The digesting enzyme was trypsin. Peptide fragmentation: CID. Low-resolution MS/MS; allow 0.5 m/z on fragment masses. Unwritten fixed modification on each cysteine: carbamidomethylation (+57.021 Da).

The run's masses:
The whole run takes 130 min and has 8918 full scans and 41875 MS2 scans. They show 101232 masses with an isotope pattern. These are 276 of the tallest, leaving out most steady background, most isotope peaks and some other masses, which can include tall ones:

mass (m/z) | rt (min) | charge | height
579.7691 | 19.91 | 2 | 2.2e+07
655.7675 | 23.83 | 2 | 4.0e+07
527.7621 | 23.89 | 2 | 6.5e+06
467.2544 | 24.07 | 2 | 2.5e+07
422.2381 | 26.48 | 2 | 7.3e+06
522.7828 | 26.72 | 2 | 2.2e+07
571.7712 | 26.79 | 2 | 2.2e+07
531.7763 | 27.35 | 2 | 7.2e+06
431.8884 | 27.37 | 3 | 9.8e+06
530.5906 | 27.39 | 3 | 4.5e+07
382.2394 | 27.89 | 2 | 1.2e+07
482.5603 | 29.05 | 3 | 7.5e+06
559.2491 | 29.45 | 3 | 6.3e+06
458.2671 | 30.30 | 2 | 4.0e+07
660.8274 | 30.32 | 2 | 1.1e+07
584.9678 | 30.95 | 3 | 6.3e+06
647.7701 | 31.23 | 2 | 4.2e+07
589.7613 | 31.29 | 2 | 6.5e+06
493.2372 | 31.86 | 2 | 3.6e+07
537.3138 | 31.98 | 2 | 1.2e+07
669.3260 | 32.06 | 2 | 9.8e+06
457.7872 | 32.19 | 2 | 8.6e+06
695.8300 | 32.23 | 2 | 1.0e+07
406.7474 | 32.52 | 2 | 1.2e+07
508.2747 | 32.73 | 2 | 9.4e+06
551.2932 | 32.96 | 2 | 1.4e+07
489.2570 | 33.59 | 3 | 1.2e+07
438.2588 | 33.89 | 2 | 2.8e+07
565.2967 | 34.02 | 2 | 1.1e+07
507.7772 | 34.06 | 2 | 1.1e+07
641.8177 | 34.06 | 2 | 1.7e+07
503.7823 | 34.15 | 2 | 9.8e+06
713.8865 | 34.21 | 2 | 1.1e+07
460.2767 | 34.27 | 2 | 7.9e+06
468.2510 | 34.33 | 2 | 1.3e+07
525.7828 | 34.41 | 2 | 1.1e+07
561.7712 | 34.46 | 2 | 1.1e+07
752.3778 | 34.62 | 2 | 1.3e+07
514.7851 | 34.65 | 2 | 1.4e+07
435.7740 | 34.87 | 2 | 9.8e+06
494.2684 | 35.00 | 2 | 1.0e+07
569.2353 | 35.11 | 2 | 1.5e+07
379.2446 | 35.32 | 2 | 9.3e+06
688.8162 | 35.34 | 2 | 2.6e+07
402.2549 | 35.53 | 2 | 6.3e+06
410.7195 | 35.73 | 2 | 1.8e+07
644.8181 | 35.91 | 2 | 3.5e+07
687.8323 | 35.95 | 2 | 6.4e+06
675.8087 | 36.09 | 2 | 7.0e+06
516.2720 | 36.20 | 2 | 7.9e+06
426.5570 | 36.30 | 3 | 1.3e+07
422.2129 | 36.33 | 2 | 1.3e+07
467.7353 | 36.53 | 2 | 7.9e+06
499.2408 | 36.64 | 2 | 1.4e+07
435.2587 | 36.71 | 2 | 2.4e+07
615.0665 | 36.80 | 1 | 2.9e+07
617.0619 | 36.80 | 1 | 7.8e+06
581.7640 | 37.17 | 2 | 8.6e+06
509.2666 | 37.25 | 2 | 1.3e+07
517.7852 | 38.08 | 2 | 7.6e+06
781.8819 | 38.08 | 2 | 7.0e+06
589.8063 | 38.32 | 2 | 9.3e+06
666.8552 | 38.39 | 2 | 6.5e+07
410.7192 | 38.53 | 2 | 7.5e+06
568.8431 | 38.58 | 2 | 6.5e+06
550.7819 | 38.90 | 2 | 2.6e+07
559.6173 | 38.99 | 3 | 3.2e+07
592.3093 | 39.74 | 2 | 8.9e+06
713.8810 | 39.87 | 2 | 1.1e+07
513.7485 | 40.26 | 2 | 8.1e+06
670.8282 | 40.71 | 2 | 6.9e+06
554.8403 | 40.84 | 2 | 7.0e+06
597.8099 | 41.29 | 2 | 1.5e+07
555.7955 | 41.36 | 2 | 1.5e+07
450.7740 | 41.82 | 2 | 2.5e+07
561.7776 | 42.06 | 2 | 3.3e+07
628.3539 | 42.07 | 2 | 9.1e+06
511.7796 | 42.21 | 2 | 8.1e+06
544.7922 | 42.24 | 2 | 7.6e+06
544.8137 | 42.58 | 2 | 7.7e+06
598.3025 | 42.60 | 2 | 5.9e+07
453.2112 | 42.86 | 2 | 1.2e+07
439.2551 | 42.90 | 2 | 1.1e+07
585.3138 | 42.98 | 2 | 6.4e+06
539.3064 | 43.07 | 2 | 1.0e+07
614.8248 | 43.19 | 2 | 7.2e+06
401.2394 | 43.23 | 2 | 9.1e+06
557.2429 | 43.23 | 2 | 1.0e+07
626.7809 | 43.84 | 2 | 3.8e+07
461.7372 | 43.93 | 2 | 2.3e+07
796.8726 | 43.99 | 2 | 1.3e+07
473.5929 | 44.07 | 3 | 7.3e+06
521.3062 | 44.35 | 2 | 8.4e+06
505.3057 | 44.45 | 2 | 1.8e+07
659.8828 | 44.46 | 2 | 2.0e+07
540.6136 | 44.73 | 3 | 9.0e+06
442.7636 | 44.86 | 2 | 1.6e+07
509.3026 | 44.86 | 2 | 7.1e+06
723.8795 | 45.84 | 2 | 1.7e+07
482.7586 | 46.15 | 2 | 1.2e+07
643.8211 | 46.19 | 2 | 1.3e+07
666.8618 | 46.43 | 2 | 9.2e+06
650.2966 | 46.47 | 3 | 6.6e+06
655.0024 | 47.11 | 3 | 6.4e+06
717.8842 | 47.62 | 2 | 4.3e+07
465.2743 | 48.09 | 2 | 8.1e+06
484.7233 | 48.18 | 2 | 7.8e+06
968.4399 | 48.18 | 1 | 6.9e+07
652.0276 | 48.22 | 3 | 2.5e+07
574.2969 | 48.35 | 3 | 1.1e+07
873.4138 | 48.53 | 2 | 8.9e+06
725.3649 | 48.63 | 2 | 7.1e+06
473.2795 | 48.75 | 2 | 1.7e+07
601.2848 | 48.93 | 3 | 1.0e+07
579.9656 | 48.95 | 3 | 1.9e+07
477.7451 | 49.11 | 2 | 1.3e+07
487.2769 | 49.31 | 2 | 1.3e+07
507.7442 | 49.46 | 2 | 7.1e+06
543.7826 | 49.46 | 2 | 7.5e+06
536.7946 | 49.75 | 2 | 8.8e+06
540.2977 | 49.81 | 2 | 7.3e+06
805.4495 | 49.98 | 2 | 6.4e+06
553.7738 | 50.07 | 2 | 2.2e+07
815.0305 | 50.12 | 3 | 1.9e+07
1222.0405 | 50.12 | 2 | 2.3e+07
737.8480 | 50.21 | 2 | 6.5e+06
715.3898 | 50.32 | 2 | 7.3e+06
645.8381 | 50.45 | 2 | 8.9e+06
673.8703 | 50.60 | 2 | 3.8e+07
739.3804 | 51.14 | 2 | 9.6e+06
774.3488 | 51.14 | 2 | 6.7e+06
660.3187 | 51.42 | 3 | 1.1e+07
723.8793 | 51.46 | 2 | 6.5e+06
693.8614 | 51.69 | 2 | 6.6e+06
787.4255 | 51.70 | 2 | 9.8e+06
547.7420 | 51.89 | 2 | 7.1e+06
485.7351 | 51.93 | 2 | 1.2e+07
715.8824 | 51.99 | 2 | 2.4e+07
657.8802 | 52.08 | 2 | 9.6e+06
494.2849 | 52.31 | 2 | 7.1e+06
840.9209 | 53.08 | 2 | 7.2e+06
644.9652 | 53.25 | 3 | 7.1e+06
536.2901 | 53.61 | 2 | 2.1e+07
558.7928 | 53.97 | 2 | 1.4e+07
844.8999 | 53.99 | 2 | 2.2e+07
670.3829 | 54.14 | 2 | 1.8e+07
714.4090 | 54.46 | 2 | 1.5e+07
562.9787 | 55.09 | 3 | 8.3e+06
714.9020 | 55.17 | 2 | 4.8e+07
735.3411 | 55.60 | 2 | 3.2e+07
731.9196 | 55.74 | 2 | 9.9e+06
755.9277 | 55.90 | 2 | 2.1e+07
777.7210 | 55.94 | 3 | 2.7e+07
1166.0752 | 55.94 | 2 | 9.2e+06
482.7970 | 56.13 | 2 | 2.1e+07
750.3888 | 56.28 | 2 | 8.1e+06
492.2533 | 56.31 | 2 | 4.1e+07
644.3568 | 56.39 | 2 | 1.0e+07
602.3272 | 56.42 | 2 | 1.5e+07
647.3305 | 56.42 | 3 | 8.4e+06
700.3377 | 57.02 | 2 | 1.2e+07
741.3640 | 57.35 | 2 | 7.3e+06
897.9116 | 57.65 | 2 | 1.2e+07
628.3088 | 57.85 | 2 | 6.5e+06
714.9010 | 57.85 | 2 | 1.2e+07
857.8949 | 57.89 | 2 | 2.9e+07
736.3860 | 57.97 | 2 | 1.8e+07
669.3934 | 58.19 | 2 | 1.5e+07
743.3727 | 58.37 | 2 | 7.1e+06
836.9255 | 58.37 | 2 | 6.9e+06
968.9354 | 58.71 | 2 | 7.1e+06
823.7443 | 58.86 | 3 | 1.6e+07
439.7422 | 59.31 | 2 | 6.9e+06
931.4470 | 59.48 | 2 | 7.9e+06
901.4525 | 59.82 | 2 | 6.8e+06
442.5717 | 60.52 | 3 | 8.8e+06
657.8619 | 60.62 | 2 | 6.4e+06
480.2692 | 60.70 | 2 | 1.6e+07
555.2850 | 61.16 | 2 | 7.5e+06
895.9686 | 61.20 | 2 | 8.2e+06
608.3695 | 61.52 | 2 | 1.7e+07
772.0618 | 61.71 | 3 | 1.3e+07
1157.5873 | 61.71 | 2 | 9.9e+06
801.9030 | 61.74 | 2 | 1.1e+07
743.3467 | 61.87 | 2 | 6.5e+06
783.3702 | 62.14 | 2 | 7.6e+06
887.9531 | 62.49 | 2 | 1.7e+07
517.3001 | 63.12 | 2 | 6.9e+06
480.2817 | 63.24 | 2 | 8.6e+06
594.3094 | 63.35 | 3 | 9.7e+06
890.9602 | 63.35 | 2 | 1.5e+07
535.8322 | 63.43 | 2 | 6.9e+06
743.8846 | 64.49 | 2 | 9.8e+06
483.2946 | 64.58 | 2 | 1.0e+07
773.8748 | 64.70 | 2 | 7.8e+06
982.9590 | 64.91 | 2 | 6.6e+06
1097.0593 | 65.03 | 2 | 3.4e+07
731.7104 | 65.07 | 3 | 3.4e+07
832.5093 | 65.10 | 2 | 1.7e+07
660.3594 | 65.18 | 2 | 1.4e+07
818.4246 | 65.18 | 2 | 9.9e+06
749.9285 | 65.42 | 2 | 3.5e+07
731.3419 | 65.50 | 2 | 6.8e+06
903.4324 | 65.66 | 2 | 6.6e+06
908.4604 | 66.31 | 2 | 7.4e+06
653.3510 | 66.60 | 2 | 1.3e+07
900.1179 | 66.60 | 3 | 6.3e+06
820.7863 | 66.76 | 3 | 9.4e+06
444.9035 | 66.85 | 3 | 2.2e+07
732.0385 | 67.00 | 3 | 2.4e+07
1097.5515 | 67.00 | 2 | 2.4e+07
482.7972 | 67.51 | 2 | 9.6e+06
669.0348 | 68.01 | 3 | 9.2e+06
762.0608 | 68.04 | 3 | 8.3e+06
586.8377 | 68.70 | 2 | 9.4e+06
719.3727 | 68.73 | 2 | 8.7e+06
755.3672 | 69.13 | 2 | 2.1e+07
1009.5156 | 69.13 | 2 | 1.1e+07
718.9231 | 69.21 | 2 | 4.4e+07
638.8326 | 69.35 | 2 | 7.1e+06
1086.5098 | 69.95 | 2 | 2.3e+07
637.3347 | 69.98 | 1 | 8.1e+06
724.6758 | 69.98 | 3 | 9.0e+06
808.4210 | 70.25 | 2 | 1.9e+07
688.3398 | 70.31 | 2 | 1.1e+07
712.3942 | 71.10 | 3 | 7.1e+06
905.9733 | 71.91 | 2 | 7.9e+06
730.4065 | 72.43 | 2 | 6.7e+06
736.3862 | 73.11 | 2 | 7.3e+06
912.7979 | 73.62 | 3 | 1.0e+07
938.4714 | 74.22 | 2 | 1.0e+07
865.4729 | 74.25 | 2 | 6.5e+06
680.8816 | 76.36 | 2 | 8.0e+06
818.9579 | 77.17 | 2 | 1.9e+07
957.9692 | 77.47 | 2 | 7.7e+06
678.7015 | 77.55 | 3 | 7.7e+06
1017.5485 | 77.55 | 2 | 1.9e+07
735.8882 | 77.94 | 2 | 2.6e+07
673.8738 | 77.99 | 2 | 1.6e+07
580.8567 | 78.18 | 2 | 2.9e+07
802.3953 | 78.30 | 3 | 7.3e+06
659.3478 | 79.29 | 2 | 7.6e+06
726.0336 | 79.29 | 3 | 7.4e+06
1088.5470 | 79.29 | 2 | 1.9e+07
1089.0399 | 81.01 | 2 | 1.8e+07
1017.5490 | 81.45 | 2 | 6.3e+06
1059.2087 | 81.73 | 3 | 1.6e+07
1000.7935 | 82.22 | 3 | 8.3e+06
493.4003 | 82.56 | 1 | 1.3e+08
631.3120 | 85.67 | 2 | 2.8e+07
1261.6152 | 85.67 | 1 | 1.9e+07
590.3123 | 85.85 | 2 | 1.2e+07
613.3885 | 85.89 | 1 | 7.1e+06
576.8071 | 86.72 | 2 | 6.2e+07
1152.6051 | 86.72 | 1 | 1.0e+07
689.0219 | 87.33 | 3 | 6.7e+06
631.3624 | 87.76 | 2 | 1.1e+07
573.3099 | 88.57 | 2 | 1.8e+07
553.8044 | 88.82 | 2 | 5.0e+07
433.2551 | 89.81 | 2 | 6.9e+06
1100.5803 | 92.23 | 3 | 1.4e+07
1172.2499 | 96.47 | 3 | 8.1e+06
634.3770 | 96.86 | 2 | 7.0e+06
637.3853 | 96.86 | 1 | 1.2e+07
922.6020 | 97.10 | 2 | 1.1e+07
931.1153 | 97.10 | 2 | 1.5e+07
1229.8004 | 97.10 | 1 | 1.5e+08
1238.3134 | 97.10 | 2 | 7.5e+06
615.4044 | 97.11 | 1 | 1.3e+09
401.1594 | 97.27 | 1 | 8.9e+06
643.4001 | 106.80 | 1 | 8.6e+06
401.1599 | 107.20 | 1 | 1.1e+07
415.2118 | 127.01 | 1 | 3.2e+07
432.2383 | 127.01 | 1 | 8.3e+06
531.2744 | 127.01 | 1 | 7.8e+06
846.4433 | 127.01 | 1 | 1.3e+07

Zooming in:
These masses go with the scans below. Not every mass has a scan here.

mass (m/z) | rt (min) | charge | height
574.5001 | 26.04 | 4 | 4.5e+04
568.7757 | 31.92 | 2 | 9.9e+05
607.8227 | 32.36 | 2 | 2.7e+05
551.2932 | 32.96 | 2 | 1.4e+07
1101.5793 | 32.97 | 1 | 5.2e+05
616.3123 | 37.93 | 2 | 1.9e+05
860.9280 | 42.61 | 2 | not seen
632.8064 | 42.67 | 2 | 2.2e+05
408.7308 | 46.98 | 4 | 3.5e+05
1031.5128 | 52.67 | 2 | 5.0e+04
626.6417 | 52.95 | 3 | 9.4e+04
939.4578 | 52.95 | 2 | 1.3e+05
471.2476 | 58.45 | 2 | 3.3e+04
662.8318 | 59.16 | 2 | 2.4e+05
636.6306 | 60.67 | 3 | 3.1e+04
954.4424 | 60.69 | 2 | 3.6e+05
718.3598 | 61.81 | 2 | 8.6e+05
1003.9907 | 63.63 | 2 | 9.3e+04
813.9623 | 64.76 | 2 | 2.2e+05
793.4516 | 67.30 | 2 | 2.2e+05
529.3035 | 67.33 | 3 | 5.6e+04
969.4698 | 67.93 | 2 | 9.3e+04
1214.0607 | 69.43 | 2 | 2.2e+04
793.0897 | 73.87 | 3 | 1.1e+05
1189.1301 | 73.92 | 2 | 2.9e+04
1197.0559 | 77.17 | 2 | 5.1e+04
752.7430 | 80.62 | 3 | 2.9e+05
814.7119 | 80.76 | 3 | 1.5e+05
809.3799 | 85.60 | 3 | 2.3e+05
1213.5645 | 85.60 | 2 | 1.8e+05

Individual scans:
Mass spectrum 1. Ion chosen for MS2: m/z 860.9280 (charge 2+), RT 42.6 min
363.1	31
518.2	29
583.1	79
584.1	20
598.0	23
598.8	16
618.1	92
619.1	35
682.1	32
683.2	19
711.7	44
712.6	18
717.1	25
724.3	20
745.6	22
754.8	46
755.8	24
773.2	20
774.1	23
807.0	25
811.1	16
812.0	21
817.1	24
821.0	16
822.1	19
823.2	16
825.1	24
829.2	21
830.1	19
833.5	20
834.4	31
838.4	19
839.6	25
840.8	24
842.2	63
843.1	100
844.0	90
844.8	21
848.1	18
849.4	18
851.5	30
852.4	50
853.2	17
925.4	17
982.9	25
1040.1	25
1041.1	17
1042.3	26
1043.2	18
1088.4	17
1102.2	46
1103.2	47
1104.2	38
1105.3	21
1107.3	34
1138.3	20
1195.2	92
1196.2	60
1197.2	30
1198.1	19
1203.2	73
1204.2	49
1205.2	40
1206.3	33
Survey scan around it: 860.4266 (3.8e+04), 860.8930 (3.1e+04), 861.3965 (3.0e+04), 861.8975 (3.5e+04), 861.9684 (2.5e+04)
Match: SWAAVYSTHVPTGSTR at M+1
Match probability: 50%
Competing matches: another sequence or form [50%]
Ions assigned: 363.1 = y_3, 618.1 = y_6, 619.1 = y_6 iso1, 717.1 = y_7, 848.1 = b_8-H2O, 851.5 = p-H2O²⁺, 1042.3 = y_10, 1043.2 = y_10 iso1, 1102.2 = b_10

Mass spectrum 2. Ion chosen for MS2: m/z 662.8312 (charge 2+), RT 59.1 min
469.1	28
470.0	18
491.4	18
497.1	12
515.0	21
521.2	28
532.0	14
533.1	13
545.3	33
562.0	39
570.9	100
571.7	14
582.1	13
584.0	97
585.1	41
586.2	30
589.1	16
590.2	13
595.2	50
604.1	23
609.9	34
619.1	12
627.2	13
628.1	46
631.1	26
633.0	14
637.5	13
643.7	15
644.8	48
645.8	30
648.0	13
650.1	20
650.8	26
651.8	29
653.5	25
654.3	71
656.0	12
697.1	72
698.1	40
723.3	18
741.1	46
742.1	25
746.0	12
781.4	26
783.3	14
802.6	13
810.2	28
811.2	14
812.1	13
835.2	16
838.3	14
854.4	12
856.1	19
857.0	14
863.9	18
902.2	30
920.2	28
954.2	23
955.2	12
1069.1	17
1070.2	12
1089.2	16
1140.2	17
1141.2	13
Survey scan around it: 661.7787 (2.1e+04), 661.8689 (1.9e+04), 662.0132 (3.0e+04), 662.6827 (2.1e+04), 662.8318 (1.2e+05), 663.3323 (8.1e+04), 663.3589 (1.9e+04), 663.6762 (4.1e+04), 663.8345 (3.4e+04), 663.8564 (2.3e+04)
Match: AIADGSLLDFM[Oxidation]R
Match probability: 99%
Competing matches: none
Ions assigned: 469.1 = y_3, 497.1 = b_6-H2O, 515.0 = b_6, 570.9 = y_10²⁺, 584.0 = y_4, 585.1 = y_4 iso1, 627.2 = y_11²⁺, 628.1 = b_7, 653.5 = p-H2O²⁺, 697.1 = y_5, 698.1 = y_5 iso1, 723.3 = b_8-H2O, 741.1 = b_8, 742.1 = b_8 iso1, 810.2 = y_6, 811.2 = y_6 iso1, 838.3 = b_9-H2O, 954.2 = y_8, 955.2 = y_8 iso1, 1069.1 = y_9, 1070.2 = y_9 iso1, 1140.2 = y_10, 1141.2 = y_10 iso1

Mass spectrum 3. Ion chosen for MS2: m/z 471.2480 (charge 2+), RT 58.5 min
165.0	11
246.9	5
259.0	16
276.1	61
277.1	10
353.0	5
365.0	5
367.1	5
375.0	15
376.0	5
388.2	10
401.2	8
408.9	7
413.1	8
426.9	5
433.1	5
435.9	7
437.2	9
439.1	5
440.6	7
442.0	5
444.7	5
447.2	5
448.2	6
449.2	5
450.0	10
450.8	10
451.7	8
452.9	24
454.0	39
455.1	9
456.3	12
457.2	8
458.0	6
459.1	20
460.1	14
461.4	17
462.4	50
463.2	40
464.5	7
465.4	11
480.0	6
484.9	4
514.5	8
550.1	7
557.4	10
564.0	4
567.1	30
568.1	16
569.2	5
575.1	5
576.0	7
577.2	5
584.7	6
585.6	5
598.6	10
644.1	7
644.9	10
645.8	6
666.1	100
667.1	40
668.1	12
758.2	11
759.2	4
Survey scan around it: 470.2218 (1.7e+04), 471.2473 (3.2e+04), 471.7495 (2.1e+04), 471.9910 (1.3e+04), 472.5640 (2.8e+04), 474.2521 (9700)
Match: unassigned

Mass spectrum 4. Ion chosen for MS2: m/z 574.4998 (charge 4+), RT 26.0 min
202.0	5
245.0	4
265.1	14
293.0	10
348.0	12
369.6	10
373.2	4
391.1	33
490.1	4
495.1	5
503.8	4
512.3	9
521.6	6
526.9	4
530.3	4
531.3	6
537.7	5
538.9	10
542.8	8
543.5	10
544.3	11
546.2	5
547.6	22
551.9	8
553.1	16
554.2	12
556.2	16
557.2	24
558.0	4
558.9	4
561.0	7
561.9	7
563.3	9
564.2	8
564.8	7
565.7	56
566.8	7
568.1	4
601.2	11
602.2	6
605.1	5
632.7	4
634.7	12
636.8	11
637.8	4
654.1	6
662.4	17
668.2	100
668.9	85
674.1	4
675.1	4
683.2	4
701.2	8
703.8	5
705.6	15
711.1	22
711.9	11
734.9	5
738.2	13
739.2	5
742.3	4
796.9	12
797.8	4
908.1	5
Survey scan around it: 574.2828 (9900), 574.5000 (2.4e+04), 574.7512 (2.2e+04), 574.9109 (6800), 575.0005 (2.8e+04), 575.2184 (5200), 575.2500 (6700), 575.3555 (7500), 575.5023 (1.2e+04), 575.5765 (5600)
Match: YETRPSCEADSCTPSEHLR
Match probability: 95%
Competing matches: none
Ions assigned: 265.1 = a_2, 293.0 = b_2, 369.6 = y_6²⁺, 512.3 = b_8²⁺, 538.9 = b_9-H2O²⁺, 543.5 = y_9²⁺, 547.6 = b_9²⁺, 601.2 = y_10²⁺, 605.1 = b_10²⁺, 634.7 = y_16³⁺, 636.8 = y_11²⁺, 668.2 = y_17³⁺, 701.2 = y_12²⁺, 738.2 = y_6, 739.2 = y_6 iso1

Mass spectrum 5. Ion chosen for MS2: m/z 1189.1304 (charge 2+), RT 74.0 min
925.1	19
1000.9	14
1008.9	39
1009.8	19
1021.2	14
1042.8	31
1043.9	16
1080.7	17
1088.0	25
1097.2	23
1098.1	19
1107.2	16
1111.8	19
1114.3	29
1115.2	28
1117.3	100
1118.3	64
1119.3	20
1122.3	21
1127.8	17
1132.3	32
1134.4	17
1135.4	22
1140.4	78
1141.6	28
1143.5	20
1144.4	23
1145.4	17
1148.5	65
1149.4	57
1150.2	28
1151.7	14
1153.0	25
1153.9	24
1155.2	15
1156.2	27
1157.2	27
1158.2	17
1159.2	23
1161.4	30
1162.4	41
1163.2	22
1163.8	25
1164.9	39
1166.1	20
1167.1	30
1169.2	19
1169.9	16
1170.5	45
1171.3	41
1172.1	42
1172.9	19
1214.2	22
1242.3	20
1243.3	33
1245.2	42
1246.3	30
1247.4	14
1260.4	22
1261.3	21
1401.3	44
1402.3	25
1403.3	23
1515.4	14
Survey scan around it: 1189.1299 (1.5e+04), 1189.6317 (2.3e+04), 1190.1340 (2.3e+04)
Match: ATIGFSGTQLGVQPSPVVAAFSSR
Match probability: 60%
Competing matches: another sequence or form [40%]
Ions assigned: 1114.3 = b_12-H2O, 1117.3 = y_11, 1118.3 = y_11 iso1, 1132.3 = b_12, 1242.3 = b_13-H2O, 1245.2 = y_12, 1246.3 = y_12 iso1, 1260.4 = b_13, 1261.3 = b_13 iso1, 1401.3 = y_14, 1402.3 = y_14 iso1

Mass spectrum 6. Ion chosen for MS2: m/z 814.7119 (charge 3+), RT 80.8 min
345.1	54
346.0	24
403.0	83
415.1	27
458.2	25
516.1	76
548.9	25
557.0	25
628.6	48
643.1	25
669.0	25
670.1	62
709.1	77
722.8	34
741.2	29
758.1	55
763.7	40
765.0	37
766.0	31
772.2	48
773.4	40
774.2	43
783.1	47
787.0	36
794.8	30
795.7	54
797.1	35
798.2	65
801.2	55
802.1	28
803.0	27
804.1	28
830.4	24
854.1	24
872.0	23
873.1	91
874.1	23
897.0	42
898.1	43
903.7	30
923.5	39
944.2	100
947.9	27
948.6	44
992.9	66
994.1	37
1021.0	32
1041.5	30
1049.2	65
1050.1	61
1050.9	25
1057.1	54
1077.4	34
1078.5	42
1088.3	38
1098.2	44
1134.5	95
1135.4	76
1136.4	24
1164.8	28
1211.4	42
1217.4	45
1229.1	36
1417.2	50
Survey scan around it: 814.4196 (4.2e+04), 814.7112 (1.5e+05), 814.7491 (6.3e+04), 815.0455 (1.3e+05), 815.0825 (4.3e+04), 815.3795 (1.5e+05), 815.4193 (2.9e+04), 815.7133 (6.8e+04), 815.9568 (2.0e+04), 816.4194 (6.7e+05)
Match: ANEYASM[Oxidation]NPNFVGCVENALGIR
Match probability: 99%
Competing matches: none
Ions assigned: 345.1 = y_3, 458.2 = y_4, 548.9 = b_5, 628.6 = b_11²⁺, 643.1 = y_6, 772.2 = y_7, 783.1 = b_7, 830.4 = y_15²⁺, 897.0 = b_8, 903.7 = y_16²⁺, 992.9 = b_18²⁺, 1049.2 = b_19²⁺, 1088.3 = y_10, 1134.5 = b_21²⁺

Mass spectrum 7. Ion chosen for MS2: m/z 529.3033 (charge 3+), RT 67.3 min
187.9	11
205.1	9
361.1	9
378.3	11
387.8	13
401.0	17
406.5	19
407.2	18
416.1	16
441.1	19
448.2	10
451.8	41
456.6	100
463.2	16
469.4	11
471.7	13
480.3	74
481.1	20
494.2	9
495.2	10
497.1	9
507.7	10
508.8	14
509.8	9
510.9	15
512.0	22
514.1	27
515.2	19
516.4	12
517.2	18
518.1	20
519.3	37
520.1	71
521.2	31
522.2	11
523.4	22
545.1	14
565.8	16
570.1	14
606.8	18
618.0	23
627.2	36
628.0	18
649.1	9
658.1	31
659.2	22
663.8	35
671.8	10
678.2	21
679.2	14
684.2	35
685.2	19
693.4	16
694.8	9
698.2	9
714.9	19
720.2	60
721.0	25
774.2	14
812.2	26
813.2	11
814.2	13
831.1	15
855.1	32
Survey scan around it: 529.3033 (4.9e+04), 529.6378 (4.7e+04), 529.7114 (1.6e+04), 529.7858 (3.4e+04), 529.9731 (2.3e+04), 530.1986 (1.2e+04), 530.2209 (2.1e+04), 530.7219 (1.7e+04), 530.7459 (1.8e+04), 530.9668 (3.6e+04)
Match: VTAELLFGANNPVLK
Match probability: 99%
Competing matches: none
Ions assigned: 378.3 = y_7²⁺, 387.8 = b_7²⁺, 401.0 = b_4, 406.5 = y_8²⁺, 416.1 = b_8²⁺, 451.8 = b_9²⁺, 480.3 = y_9²⁺, 508.8 = b_10²⁺, 514.1 = b_5, 523.4 = p-H2O³⁺, 565.8 = b_11²⁺, 570.1 = y_5, 627.2 = b_6, 628.0 = b_6 iso1, 658.1 = y_12²⁺, 663.8 = b_13²⁺, 684.2 = y_6, 685.2 = y_6 iso1, 693.4 = y_13²⁺, 720.2 = b_14²⁺

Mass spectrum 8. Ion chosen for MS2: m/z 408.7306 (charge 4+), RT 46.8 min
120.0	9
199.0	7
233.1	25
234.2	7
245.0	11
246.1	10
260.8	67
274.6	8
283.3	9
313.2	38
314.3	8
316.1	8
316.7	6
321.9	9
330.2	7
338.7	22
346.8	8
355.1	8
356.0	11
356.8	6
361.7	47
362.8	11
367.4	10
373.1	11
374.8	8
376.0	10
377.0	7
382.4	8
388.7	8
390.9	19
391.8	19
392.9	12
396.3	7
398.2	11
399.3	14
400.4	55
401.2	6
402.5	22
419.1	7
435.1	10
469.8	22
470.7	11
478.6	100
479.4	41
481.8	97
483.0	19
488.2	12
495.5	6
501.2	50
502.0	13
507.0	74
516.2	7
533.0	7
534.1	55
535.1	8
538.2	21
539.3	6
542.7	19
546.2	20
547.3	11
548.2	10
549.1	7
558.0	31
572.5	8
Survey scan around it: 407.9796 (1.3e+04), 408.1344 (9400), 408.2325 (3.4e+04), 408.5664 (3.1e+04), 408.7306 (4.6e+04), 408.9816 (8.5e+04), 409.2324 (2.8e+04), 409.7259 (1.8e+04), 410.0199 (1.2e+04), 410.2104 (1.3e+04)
Match: LAHLLQFSPHLEAR
Match probability: 99%
Competing matches: none
Ions assigned: 120.0 = immonium F, 313.2 = y_5²⁺, 338.7 = b_6²⁺, 478.6 = y_8²⁺, 488.2 = y_4, 507.0 = y_13³⁺, 542.7 = y_9²⁺

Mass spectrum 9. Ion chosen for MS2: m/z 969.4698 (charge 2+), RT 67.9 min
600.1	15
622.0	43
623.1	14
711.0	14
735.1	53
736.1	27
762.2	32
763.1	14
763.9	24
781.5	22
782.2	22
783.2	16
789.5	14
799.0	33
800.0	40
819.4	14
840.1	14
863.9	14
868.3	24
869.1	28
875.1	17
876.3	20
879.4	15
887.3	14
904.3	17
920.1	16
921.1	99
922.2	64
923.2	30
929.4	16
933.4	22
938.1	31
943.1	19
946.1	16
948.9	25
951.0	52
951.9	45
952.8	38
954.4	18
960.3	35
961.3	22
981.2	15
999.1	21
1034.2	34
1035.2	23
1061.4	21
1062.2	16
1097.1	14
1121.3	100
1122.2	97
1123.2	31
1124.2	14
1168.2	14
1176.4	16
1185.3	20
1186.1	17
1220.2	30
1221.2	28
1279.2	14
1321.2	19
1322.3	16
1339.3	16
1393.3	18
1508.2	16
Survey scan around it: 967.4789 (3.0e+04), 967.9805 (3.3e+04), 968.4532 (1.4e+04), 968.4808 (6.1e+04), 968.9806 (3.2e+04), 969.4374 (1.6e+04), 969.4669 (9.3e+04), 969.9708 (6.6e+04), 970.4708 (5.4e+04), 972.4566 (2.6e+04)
Match: SNAGTDATVSLWLCSDIK
Match probability: 90%
Competing matches: none
Ions assigned: 600.1 = b_7-NH3, 622.0 = y_5, 623.1 = y_5 iso1, 735.1 = y_6, 736.1 = y_6 iso1, 921.1 = y_7, 922.2 = y_7 iso1, 960.3 = p-H2O²⁺, 1034.2 = y_8, 1035.2 = y_8 iso1, 1121.3 = y_9, 1185.3 = b_12-H2O, 1186.1 = b_12-H2O iso1, 1220.2 = y_10, 1221.2 = y_10 iso1

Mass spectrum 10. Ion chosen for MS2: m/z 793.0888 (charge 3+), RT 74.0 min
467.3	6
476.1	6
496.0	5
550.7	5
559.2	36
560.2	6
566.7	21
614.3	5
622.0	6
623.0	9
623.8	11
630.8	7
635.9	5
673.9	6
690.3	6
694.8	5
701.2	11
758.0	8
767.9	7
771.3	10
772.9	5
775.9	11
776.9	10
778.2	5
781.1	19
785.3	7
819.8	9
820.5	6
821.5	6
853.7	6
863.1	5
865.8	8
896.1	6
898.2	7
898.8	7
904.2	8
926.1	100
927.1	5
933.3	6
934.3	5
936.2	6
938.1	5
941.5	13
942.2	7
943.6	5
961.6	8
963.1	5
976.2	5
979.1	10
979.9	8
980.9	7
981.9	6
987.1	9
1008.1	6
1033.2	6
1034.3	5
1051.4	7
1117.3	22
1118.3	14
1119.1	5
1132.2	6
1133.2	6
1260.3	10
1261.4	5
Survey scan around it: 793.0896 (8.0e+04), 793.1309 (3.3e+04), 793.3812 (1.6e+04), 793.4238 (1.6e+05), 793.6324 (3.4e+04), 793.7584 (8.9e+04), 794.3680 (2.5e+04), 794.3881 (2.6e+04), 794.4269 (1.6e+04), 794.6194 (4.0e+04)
Match: ATIGFSGTQLGVQPSPVVAAFSSR
Match probability: 90%
Competing matches: none
Ions assigned: 559.2 = b_6-H2O or y_11²⁺, 566.7 = b_12²⁺, 623.8 = y_12²⁺, 701.2 = y_14²⁺, 758.0 = y_15²⁺, 771.3 = b_16²⁺, 941.5 = b_20²⁺, 1117.3 = y_11, 1118.3 = y_11 iso1

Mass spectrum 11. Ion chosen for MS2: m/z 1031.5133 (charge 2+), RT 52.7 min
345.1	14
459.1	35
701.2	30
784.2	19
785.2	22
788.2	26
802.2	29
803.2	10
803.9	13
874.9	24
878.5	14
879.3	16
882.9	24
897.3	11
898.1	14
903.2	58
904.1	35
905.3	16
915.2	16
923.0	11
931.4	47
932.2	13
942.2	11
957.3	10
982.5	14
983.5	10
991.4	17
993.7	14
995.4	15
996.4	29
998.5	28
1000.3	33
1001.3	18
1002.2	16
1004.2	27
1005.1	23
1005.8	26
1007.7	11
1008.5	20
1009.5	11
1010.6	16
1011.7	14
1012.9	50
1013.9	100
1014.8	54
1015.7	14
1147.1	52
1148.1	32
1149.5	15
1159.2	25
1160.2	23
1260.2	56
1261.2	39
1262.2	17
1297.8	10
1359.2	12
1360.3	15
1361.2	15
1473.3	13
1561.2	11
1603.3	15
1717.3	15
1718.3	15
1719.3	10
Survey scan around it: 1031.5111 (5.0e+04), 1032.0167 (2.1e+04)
Match: TVLTSSNVLDEN[Deamidated]SLENPTK
Match probability: 95%
Competing matches: none
Ions assigned: 345.1 = y_3, 459.1 = y_4, 701.2 = y_6, 784.2 = b_8-H2O, 785.2 = b_8-NH3, 788.2 = y_7, 802.2 = b_8, 803.2 = b_8 iso1, 874.9 = y_16²⁺, 897.3 = b_9-H2O, 903.2 = y_8, 904.1 = y_8 iso1, 915.2 = b_9, 931.4 = y_17²⁺, 1147.1 = y_10, 1148.1 = y_10 iso1, 1260.2 = y_11, 1261.2 = y_11 iso1

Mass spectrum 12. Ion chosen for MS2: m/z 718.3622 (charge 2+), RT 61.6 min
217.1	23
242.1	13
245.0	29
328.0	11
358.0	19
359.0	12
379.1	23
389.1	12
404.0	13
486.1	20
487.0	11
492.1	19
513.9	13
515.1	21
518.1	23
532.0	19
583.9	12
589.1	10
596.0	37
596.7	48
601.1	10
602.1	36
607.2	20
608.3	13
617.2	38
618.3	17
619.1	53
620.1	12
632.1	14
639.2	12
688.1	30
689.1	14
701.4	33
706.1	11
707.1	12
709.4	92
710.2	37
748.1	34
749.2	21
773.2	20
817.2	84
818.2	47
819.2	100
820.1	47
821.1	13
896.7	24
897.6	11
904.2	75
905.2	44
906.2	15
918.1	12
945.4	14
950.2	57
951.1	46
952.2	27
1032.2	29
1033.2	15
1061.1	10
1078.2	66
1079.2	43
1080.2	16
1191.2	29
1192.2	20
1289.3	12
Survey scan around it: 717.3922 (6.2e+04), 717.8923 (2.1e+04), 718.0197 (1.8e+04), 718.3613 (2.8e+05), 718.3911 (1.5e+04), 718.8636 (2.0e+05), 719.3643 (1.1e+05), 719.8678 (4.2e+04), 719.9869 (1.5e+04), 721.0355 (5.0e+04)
Match: MLIQMAETELEK
Match probability: 99%
Competing matches: none
Ions assigned: 217.1 = a_2, 245.0 = b_2, 358.0 = b_3, 389.1 = y_3, 486.1 = b_4, 518.1 = y_4, 589.1 = a_5, 596.0 = y_10²⁺, 601.1 = y_5-H2O, 602.1 = y_5-NH3, 617.2 = b_5, 618.3 = b_5 iso1, 619.1 = y_5, 620.1 = y_5 iso1, 688.1 = b_6, 689.1 = b_6 iso1, 709.4 = p-H2O²⁺, 748.1 = y_6, 749.2 = y_6 iso1, 817.2 = b_7, 818.2 = b_7 iso1, 819.2 = y_7, 820.1 = y_7 iso1, 918.1 = b_8, 950.2 = y_8, 1078.2 = y_9, 1079.2 = y_9 iso1, 1289.3 = b_11

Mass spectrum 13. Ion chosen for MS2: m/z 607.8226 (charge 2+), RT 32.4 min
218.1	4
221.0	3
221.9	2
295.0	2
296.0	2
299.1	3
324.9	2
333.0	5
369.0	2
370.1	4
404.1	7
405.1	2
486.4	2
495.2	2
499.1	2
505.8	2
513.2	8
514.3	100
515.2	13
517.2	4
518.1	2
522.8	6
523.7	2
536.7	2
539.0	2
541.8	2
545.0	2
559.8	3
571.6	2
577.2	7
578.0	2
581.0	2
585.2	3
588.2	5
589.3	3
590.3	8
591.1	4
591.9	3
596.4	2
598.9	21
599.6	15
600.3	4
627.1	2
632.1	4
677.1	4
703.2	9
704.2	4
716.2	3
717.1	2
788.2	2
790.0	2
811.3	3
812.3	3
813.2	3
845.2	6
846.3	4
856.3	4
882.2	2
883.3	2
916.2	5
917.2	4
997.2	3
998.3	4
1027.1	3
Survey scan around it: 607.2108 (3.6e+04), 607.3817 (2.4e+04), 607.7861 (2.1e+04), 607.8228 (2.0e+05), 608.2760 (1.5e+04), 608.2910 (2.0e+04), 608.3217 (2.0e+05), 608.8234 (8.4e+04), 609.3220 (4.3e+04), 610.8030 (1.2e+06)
Match: LGQAEQALADAK
Match probability: 99%
Competing matches: none
Ions assigned: 218.1 = y_2, 299.1 = b_3, 333.0 = y_3, 370.1 = b_4, 404.1 = y_4, 405.1 = y_4 iso1, 517.2 = y_5, 588.2 = y_6, 598.9 = p-H2O²⁺, 599.6 = p-NH3²⁺, 627.1 = b_6, 811.3 = b_8, 845.2 = y_8, 846.3 = y_8 iso1

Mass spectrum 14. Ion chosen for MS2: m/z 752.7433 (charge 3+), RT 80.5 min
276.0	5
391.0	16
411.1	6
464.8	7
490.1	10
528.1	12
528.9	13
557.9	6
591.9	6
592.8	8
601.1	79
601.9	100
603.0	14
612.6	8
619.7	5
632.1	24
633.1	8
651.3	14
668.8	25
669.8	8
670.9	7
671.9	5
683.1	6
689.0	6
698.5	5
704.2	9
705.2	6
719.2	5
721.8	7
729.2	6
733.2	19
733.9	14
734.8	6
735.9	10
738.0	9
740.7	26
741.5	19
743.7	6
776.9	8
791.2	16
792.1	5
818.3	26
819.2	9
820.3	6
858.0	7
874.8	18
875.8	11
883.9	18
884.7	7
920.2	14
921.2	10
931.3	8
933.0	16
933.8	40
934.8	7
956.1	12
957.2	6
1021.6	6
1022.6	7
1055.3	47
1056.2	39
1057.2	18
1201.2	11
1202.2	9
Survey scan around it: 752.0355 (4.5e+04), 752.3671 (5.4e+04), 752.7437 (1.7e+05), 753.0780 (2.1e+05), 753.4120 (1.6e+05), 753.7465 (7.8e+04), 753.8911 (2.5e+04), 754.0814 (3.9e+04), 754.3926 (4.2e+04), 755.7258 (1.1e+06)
Match: none found

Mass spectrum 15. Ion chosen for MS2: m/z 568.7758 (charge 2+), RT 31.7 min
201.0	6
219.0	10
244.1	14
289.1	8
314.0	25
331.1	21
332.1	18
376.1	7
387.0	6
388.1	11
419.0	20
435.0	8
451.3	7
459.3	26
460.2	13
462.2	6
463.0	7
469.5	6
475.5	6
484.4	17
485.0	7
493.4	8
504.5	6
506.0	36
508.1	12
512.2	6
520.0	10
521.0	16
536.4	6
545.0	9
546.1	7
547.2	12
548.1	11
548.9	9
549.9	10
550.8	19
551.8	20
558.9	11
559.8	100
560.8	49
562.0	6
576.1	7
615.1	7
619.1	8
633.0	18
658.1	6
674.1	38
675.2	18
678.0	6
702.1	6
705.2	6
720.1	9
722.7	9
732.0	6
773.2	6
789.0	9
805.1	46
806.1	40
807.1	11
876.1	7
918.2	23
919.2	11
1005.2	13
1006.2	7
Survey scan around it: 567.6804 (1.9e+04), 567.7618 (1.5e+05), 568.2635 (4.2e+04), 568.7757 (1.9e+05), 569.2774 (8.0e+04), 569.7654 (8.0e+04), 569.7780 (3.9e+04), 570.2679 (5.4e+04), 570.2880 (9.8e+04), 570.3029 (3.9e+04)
Match: MSIMNTAGSPK
Match probability: 99%
Competing matches: none
Ions assigned: 201.0 = b_2-H2O, 219.0 = b_2, 244.1 = y_2, 314.0 = b_3-H2O or y_3-NH3, 331.1 = y_3, 388.1 = y_4, 435.0 = a_4, 463.0 = b_4, 559.8 = p-H2O²⁺, 674.1 = y_7, 675.2 = y_7 iso1, 678.0 = b_6, 732.0 = b_7-NH3, 789.0 = b_8-NH3, 805.1 = y_8, 876.1 = b_9-NH3, 918.2 = y_9, 919.2 = y_9 iso1, 1005.2 = y_10, 1006.2 = y_10 iso1

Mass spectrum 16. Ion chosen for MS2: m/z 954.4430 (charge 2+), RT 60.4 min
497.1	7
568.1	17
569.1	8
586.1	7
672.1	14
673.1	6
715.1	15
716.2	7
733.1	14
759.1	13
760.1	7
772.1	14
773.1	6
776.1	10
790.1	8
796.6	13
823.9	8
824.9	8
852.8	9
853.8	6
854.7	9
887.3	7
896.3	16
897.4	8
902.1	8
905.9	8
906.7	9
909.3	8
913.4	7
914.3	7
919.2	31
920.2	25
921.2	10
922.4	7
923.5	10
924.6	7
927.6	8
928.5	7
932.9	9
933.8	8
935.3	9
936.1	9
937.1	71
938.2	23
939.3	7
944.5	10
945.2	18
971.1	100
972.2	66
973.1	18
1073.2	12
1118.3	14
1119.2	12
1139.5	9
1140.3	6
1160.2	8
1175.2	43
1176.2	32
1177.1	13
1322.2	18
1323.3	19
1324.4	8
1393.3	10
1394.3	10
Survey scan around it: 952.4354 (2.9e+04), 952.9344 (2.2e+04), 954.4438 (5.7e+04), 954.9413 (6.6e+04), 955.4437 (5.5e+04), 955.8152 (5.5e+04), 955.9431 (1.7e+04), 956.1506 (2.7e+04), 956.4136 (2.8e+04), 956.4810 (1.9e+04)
Match: SIDAGAAFGFPDSPEEAAR
Match probability: 99%
Competing matches: none
Ions assigned: 497.1 = b_6-H2O, 568.1 = b_7-H2O, 569.1 = b_7-H2O iso1, 586.1 = b_7, 672.1 = y_6, 673.1 = y_6 iso1, 715.1 = b_8-H2O, 716.2 = b_8-H2O iso1, 733.1 = b_8, 759.1 = y_7, 760.1 = y_7 iso1, 772.1 = b_9-H2O, 790.1 = b_9, 796.6 = y_16²⁺, 909.3 = a_10, 919.2 = b_10-H2O, 937.1 = b_10, 938.2 = b_10 iso1, 945.2 = p-H2O²⁺, 971.1 = y_9, 972.2 = y_9 iso1, 1118.3 = y_10, 1119.2 = y_10 iso1, 1175.2 = y_11, 1176.2 = y_11 iso1, 1322.2 = y_12, 1393.3 = y_13, 1394.3 = y_13 iso1

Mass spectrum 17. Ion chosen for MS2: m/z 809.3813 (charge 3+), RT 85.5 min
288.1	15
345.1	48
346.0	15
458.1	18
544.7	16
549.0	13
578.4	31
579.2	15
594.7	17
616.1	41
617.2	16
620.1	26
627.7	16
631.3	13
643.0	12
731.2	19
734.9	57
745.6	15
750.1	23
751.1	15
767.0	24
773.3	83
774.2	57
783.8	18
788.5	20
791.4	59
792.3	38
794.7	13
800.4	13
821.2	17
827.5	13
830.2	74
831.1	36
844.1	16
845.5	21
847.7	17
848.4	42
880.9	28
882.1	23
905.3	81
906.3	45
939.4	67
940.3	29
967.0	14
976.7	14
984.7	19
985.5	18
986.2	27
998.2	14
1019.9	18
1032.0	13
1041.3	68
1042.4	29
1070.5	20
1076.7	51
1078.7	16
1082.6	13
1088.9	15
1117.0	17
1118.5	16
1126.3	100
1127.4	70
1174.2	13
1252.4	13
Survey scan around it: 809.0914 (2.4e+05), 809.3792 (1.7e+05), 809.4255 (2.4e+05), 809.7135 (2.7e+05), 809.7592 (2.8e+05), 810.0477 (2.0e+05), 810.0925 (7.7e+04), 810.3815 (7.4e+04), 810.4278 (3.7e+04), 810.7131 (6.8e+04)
Relative to scan 6, this peptide measures about 15.99 Da lighter. Recurring here: that scan's b_5, y_3, y_4, y_6 and y_15²⁺. Moved by the same mass, divided by the ion's charge: scan 6's b_7 to 767.0, b_8 to 880.9, b_18²⁺ to 984.7, b_19²⁺ to 1041.3, b_21²⁺ to 1126.3.
Match: ANEYASMNPNFVGCVENALGIR
Match probability: 90%
Competing matches: none
Ions assigned: 288.1 = y_2, 345.1 = y_3, 458.1 = y_4, 544.7 = y_10²⁺, 549.0 = b_5, 620.1 = b_11²⁺, 643.0 = y_6, 767.0 = b_7, 773.3 = y_14²⁺, 827.5 = b_15²⁺, 830.2 = y_15²⁺, 880.9 = b_8, 939.4 = y_17²⁺, 984.7 = b_18²⁺, 1041.3 = b_19²⁺, 1126.3 = b_21²⁺

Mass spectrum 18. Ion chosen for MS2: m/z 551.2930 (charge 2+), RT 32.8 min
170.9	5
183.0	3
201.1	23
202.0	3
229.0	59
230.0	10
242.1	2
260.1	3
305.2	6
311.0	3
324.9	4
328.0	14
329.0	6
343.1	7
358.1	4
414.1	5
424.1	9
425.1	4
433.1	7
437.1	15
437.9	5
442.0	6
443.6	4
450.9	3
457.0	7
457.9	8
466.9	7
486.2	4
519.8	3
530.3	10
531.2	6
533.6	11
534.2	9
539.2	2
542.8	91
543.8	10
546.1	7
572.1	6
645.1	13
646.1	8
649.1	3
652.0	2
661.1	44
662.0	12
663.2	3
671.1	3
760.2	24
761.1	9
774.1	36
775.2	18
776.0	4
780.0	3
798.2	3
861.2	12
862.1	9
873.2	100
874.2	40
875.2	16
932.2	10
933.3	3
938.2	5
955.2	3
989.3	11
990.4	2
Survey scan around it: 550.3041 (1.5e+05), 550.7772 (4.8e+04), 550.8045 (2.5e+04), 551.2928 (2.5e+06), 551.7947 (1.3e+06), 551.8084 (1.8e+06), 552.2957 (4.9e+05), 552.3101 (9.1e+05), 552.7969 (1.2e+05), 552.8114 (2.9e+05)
Match: VEVEDGNVLK
Match probability: 99%
Competing matches: none
Ions assigned: 201.1 = a_2, 229.0 = b_2, 242.1 = y_2-H2O, 260.1 = y_2, 328.0 = b_3, 437.1 = y_8²⁺, 457.0 = b_4, 530.3 = y_5, 572.1 = b_5, 645.1 = y_6, 774.1 = y_7, 775.2 = y_7 iso1, 873.2 = y_8, 874.2 = y_8 iso1, 955.2 = b_9

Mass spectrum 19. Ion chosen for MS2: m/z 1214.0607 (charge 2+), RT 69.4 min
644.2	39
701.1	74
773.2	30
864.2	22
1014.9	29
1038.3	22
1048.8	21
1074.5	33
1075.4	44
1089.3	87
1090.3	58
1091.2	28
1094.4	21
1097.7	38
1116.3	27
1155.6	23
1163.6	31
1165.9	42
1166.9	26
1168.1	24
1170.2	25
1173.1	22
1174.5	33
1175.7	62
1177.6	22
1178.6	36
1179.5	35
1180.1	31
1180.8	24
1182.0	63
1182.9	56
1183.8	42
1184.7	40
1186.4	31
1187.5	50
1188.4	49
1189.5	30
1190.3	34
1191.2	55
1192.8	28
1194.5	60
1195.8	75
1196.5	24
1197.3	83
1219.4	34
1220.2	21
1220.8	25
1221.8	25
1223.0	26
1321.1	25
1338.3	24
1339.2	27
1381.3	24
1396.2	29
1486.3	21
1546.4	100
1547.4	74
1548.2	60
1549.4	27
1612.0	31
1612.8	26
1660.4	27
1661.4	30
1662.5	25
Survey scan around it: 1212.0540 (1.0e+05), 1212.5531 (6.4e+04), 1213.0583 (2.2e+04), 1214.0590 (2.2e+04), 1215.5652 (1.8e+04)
Match: ANEYASMNPNFVGCVEN[Deamidated]ALGIR
Match probability: 60%
Competing matches: another sequence or form [40%]
Ions assigned: 644.2 = y_6, 773.2 = y_7, 864.2 = b_8-NH3, 1089.3 = y_10, 1090.3 = y_10 iso1, 1178.6 = y_21²⁺, 1188.4 = y_11, 1189.5 = y_11 iso1, 1338.3 = b_12, 1546.4 = y_14, 1547.4 = y_14 iso1

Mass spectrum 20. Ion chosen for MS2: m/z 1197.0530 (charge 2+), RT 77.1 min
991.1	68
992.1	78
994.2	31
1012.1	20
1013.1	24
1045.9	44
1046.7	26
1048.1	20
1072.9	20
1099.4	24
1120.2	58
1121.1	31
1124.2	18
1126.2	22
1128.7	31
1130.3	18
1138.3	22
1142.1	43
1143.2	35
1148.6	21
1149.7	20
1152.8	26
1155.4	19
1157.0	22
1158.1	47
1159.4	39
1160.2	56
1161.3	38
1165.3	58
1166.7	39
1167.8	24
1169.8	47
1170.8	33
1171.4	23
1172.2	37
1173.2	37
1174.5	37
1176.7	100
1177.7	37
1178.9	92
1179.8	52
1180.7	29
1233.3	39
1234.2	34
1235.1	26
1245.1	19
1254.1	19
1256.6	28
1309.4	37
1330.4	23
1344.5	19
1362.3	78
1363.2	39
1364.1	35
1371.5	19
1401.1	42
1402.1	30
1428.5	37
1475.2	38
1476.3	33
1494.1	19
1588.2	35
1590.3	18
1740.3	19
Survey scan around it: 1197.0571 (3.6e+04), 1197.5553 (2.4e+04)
Match: GSGSGANSWLIELEGGGWCNNVK at M+1
Match probability: 35%
Competing matches: another sequence or form [65%]
Ions assigned: 991.1 = y_9, 1012.1 = b_11-H2O, 1013.1 = b_11-NH3, 1120.2 = y_10, 1121.1 = y_10 iso1, 1124.2 = y_21²⁺, 1233.3 = y_11, 1234.2 = y_11 iso1, 1362.3 = y_12, 1363.2 = y_12 iso1

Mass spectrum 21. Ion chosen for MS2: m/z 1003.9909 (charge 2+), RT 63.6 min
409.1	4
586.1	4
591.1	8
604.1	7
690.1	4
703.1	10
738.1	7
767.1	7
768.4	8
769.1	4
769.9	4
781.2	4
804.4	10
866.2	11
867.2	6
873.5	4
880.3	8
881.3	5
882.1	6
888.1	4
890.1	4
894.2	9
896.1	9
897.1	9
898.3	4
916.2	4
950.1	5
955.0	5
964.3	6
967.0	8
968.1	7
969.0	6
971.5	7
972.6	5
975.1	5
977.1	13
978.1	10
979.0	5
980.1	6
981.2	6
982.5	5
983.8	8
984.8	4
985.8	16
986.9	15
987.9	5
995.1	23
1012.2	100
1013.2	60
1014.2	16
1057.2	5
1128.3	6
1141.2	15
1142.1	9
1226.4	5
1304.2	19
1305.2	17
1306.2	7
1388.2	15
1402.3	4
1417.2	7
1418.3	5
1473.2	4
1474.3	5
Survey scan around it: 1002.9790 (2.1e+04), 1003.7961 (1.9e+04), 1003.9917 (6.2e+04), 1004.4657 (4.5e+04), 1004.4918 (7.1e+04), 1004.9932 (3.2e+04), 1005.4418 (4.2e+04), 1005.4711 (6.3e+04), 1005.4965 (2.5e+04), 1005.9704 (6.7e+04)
Match: VEVDFIYEPPQVGTEER
Match probability: 90%
Competing matches: none
Ions assigned: 591.1 = y_5, 690.1 = y_6, 703.1 = b_6, 866.2 = b_7, 867.2 = b_7 iso1, 977.1 = b_8-H2O, 978.1 = b_8-H2O iso1, 1012.2 = y_9, 1013.2 = y_9 iso1, 1141.2 = y_10, 1142.1 = y_10 iso1, 1304.2 = y_11, 1305.2 = y_11 iso1

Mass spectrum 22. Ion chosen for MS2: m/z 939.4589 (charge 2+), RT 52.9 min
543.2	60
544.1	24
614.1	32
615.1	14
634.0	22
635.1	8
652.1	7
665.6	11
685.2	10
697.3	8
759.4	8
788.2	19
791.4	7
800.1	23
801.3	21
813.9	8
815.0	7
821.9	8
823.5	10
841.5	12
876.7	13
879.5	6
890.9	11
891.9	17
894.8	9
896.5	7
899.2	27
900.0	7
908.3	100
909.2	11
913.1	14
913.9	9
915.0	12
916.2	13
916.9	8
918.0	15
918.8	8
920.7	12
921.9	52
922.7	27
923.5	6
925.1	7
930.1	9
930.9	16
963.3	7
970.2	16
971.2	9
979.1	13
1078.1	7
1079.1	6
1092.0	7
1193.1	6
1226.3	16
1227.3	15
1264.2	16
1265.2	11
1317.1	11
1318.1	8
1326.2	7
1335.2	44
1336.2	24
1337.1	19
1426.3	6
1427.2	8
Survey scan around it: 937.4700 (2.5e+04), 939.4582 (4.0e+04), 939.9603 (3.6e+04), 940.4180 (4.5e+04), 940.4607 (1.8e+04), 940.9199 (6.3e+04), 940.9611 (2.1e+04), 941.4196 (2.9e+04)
Match: GCYATVQQAVDAAPEGLK
Match probability: 99%
Competing matches: none
Ions assigned: 543.2 = y_5, 544.1 = y_5 iso1, 614.1 = y_6, 615.1 = y_6 iso1, 634.0 = b_6-H2O, 635.1 = b_6-H2O iso1, 652.1 = b_6, 685.2 = y_7, 800.1 = y_8, 899.2 = y_9, 900.0 = y_9 iso1, 908.3 = b_8, 909.2 = b_8 iso1, 930.1 = p-H2O²⁺, 970.2 = y_10, 971.2 = y_10 iso1, 979.1 = b_9, 1078.1 = b_10, 1193.1 = b_11, 1226.3 = y_12, 1264.2 = b_12, 1265.2 = b_12 iso1, 1335.2 = b_13, 1336.2 = b_13 iso1, 1426.3 = y_14

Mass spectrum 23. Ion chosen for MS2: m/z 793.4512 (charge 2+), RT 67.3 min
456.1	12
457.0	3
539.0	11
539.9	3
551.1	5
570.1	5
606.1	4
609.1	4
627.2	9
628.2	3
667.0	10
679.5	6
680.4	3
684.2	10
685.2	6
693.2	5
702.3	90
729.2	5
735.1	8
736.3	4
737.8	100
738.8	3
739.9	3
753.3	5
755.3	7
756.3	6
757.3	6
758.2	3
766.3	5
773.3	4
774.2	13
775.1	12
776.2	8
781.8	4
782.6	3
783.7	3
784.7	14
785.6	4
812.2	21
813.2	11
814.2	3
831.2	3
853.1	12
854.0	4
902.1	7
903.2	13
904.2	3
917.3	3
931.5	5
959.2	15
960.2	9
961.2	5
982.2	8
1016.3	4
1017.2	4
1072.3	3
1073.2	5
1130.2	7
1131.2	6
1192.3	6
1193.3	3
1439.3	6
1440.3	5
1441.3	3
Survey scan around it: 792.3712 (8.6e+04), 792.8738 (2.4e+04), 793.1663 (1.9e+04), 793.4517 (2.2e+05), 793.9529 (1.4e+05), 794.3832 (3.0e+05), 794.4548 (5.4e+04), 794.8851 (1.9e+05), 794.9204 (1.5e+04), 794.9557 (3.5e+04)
The same neutral mass as scan 7, at another charge and at about the same time. The peaks in common include that scan's b_6, y_5, y_6 and y_13²⁺.
Match: VTAELLFGANNPVLK
Match probability: 99%
Competing matches: none
Ions assigned: 456.1 = y_4, 457.0 = y_4 iso1, 570.1 = y_5, 609.1 = b_6-H2O, 627.2 = b_6, 628.2 = b_6 iso1, 667.0 = y_6-NH3, 684.2 = y_6, 685.2 = y_6 iso1, 693.2 = y_13²⁺, 755.3 = y_7, 774.2 = b_7, 812.2 = y_8, 831.2 = b_8, 959.2 = y_9, 960.2 = y_9 iso1, 1016.3 = b_10, 1072.3 = y_10

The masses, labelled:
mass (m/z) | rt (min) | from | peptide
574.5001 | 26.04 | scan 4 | YETRPSCEADSCTPSEHLR
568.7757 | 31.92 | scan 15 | MSIMNTAGSPK
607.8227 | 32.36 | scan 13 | LGQAEQALADAK
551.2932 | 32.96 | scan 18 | VEVEDGNVLK
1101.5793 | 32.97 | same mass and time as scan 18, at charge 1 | VEVEDGNVLK
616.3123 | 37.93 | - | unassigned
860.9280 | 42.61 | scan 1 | SWAAVYSTHVPTGSTR at M+1 (uncertain)
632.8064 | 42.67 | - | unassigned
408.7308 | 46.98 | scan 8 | LAHLLQFSPHLEAR
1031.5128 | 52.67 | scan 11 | TVLTSSNVLDEN[Deamidated]SLENPTK
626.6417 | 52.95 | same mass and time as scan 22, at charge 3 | GCYATVQQAVDAAPEGLK
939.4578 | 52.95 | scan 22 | GCYATVQQAVDAAPEGLK
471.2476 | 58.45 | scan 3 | unassigned
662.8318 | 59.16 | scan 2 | AIADGSLLDFM[Oxidation]R
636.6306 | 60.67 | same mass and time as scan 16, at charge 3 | SIDAGAAFGFPDSPEEAAR
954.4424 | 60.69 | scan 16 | SIDAGAAFGFPDSPEEAAR
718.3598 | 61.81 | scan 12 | MLIQMAETELEK
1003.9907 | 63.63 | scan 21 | VEVDFIYEPPQVGTEER
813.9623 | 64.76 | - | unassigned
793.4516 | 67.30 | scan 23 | VTAELLFGANNPVLK
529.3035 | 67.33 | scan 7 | VTAELLFGANNPVLK
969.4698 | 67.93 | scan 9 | SNAGTDATVSLWLCSDIK
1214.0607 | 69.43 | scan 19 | ANEYASMNPNFVGCVEN[Deamidated]ALGIR (uncertain)
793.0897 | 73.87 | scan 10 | ATIGFSGTQLGVQPSPVVAAFSSR
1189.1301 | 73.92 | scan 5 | ATIGFSGTQLGVQPSPVVAAFSSR (uncertain)
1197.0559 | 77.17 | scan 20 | GSGSGANSWLIELEGGGWCNNVK at M+1 (only a guess)
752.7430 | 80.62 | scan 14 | unassigned
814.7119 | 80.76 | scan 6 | ANEYASM[Oxidation]NPNFVGCVENALGIR
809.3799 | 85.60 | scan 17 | ANEYASMNPNFVGCVENALGIR
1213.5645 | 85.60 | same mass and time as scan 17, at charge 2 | ANEYASMNPNFVGCVENALGIR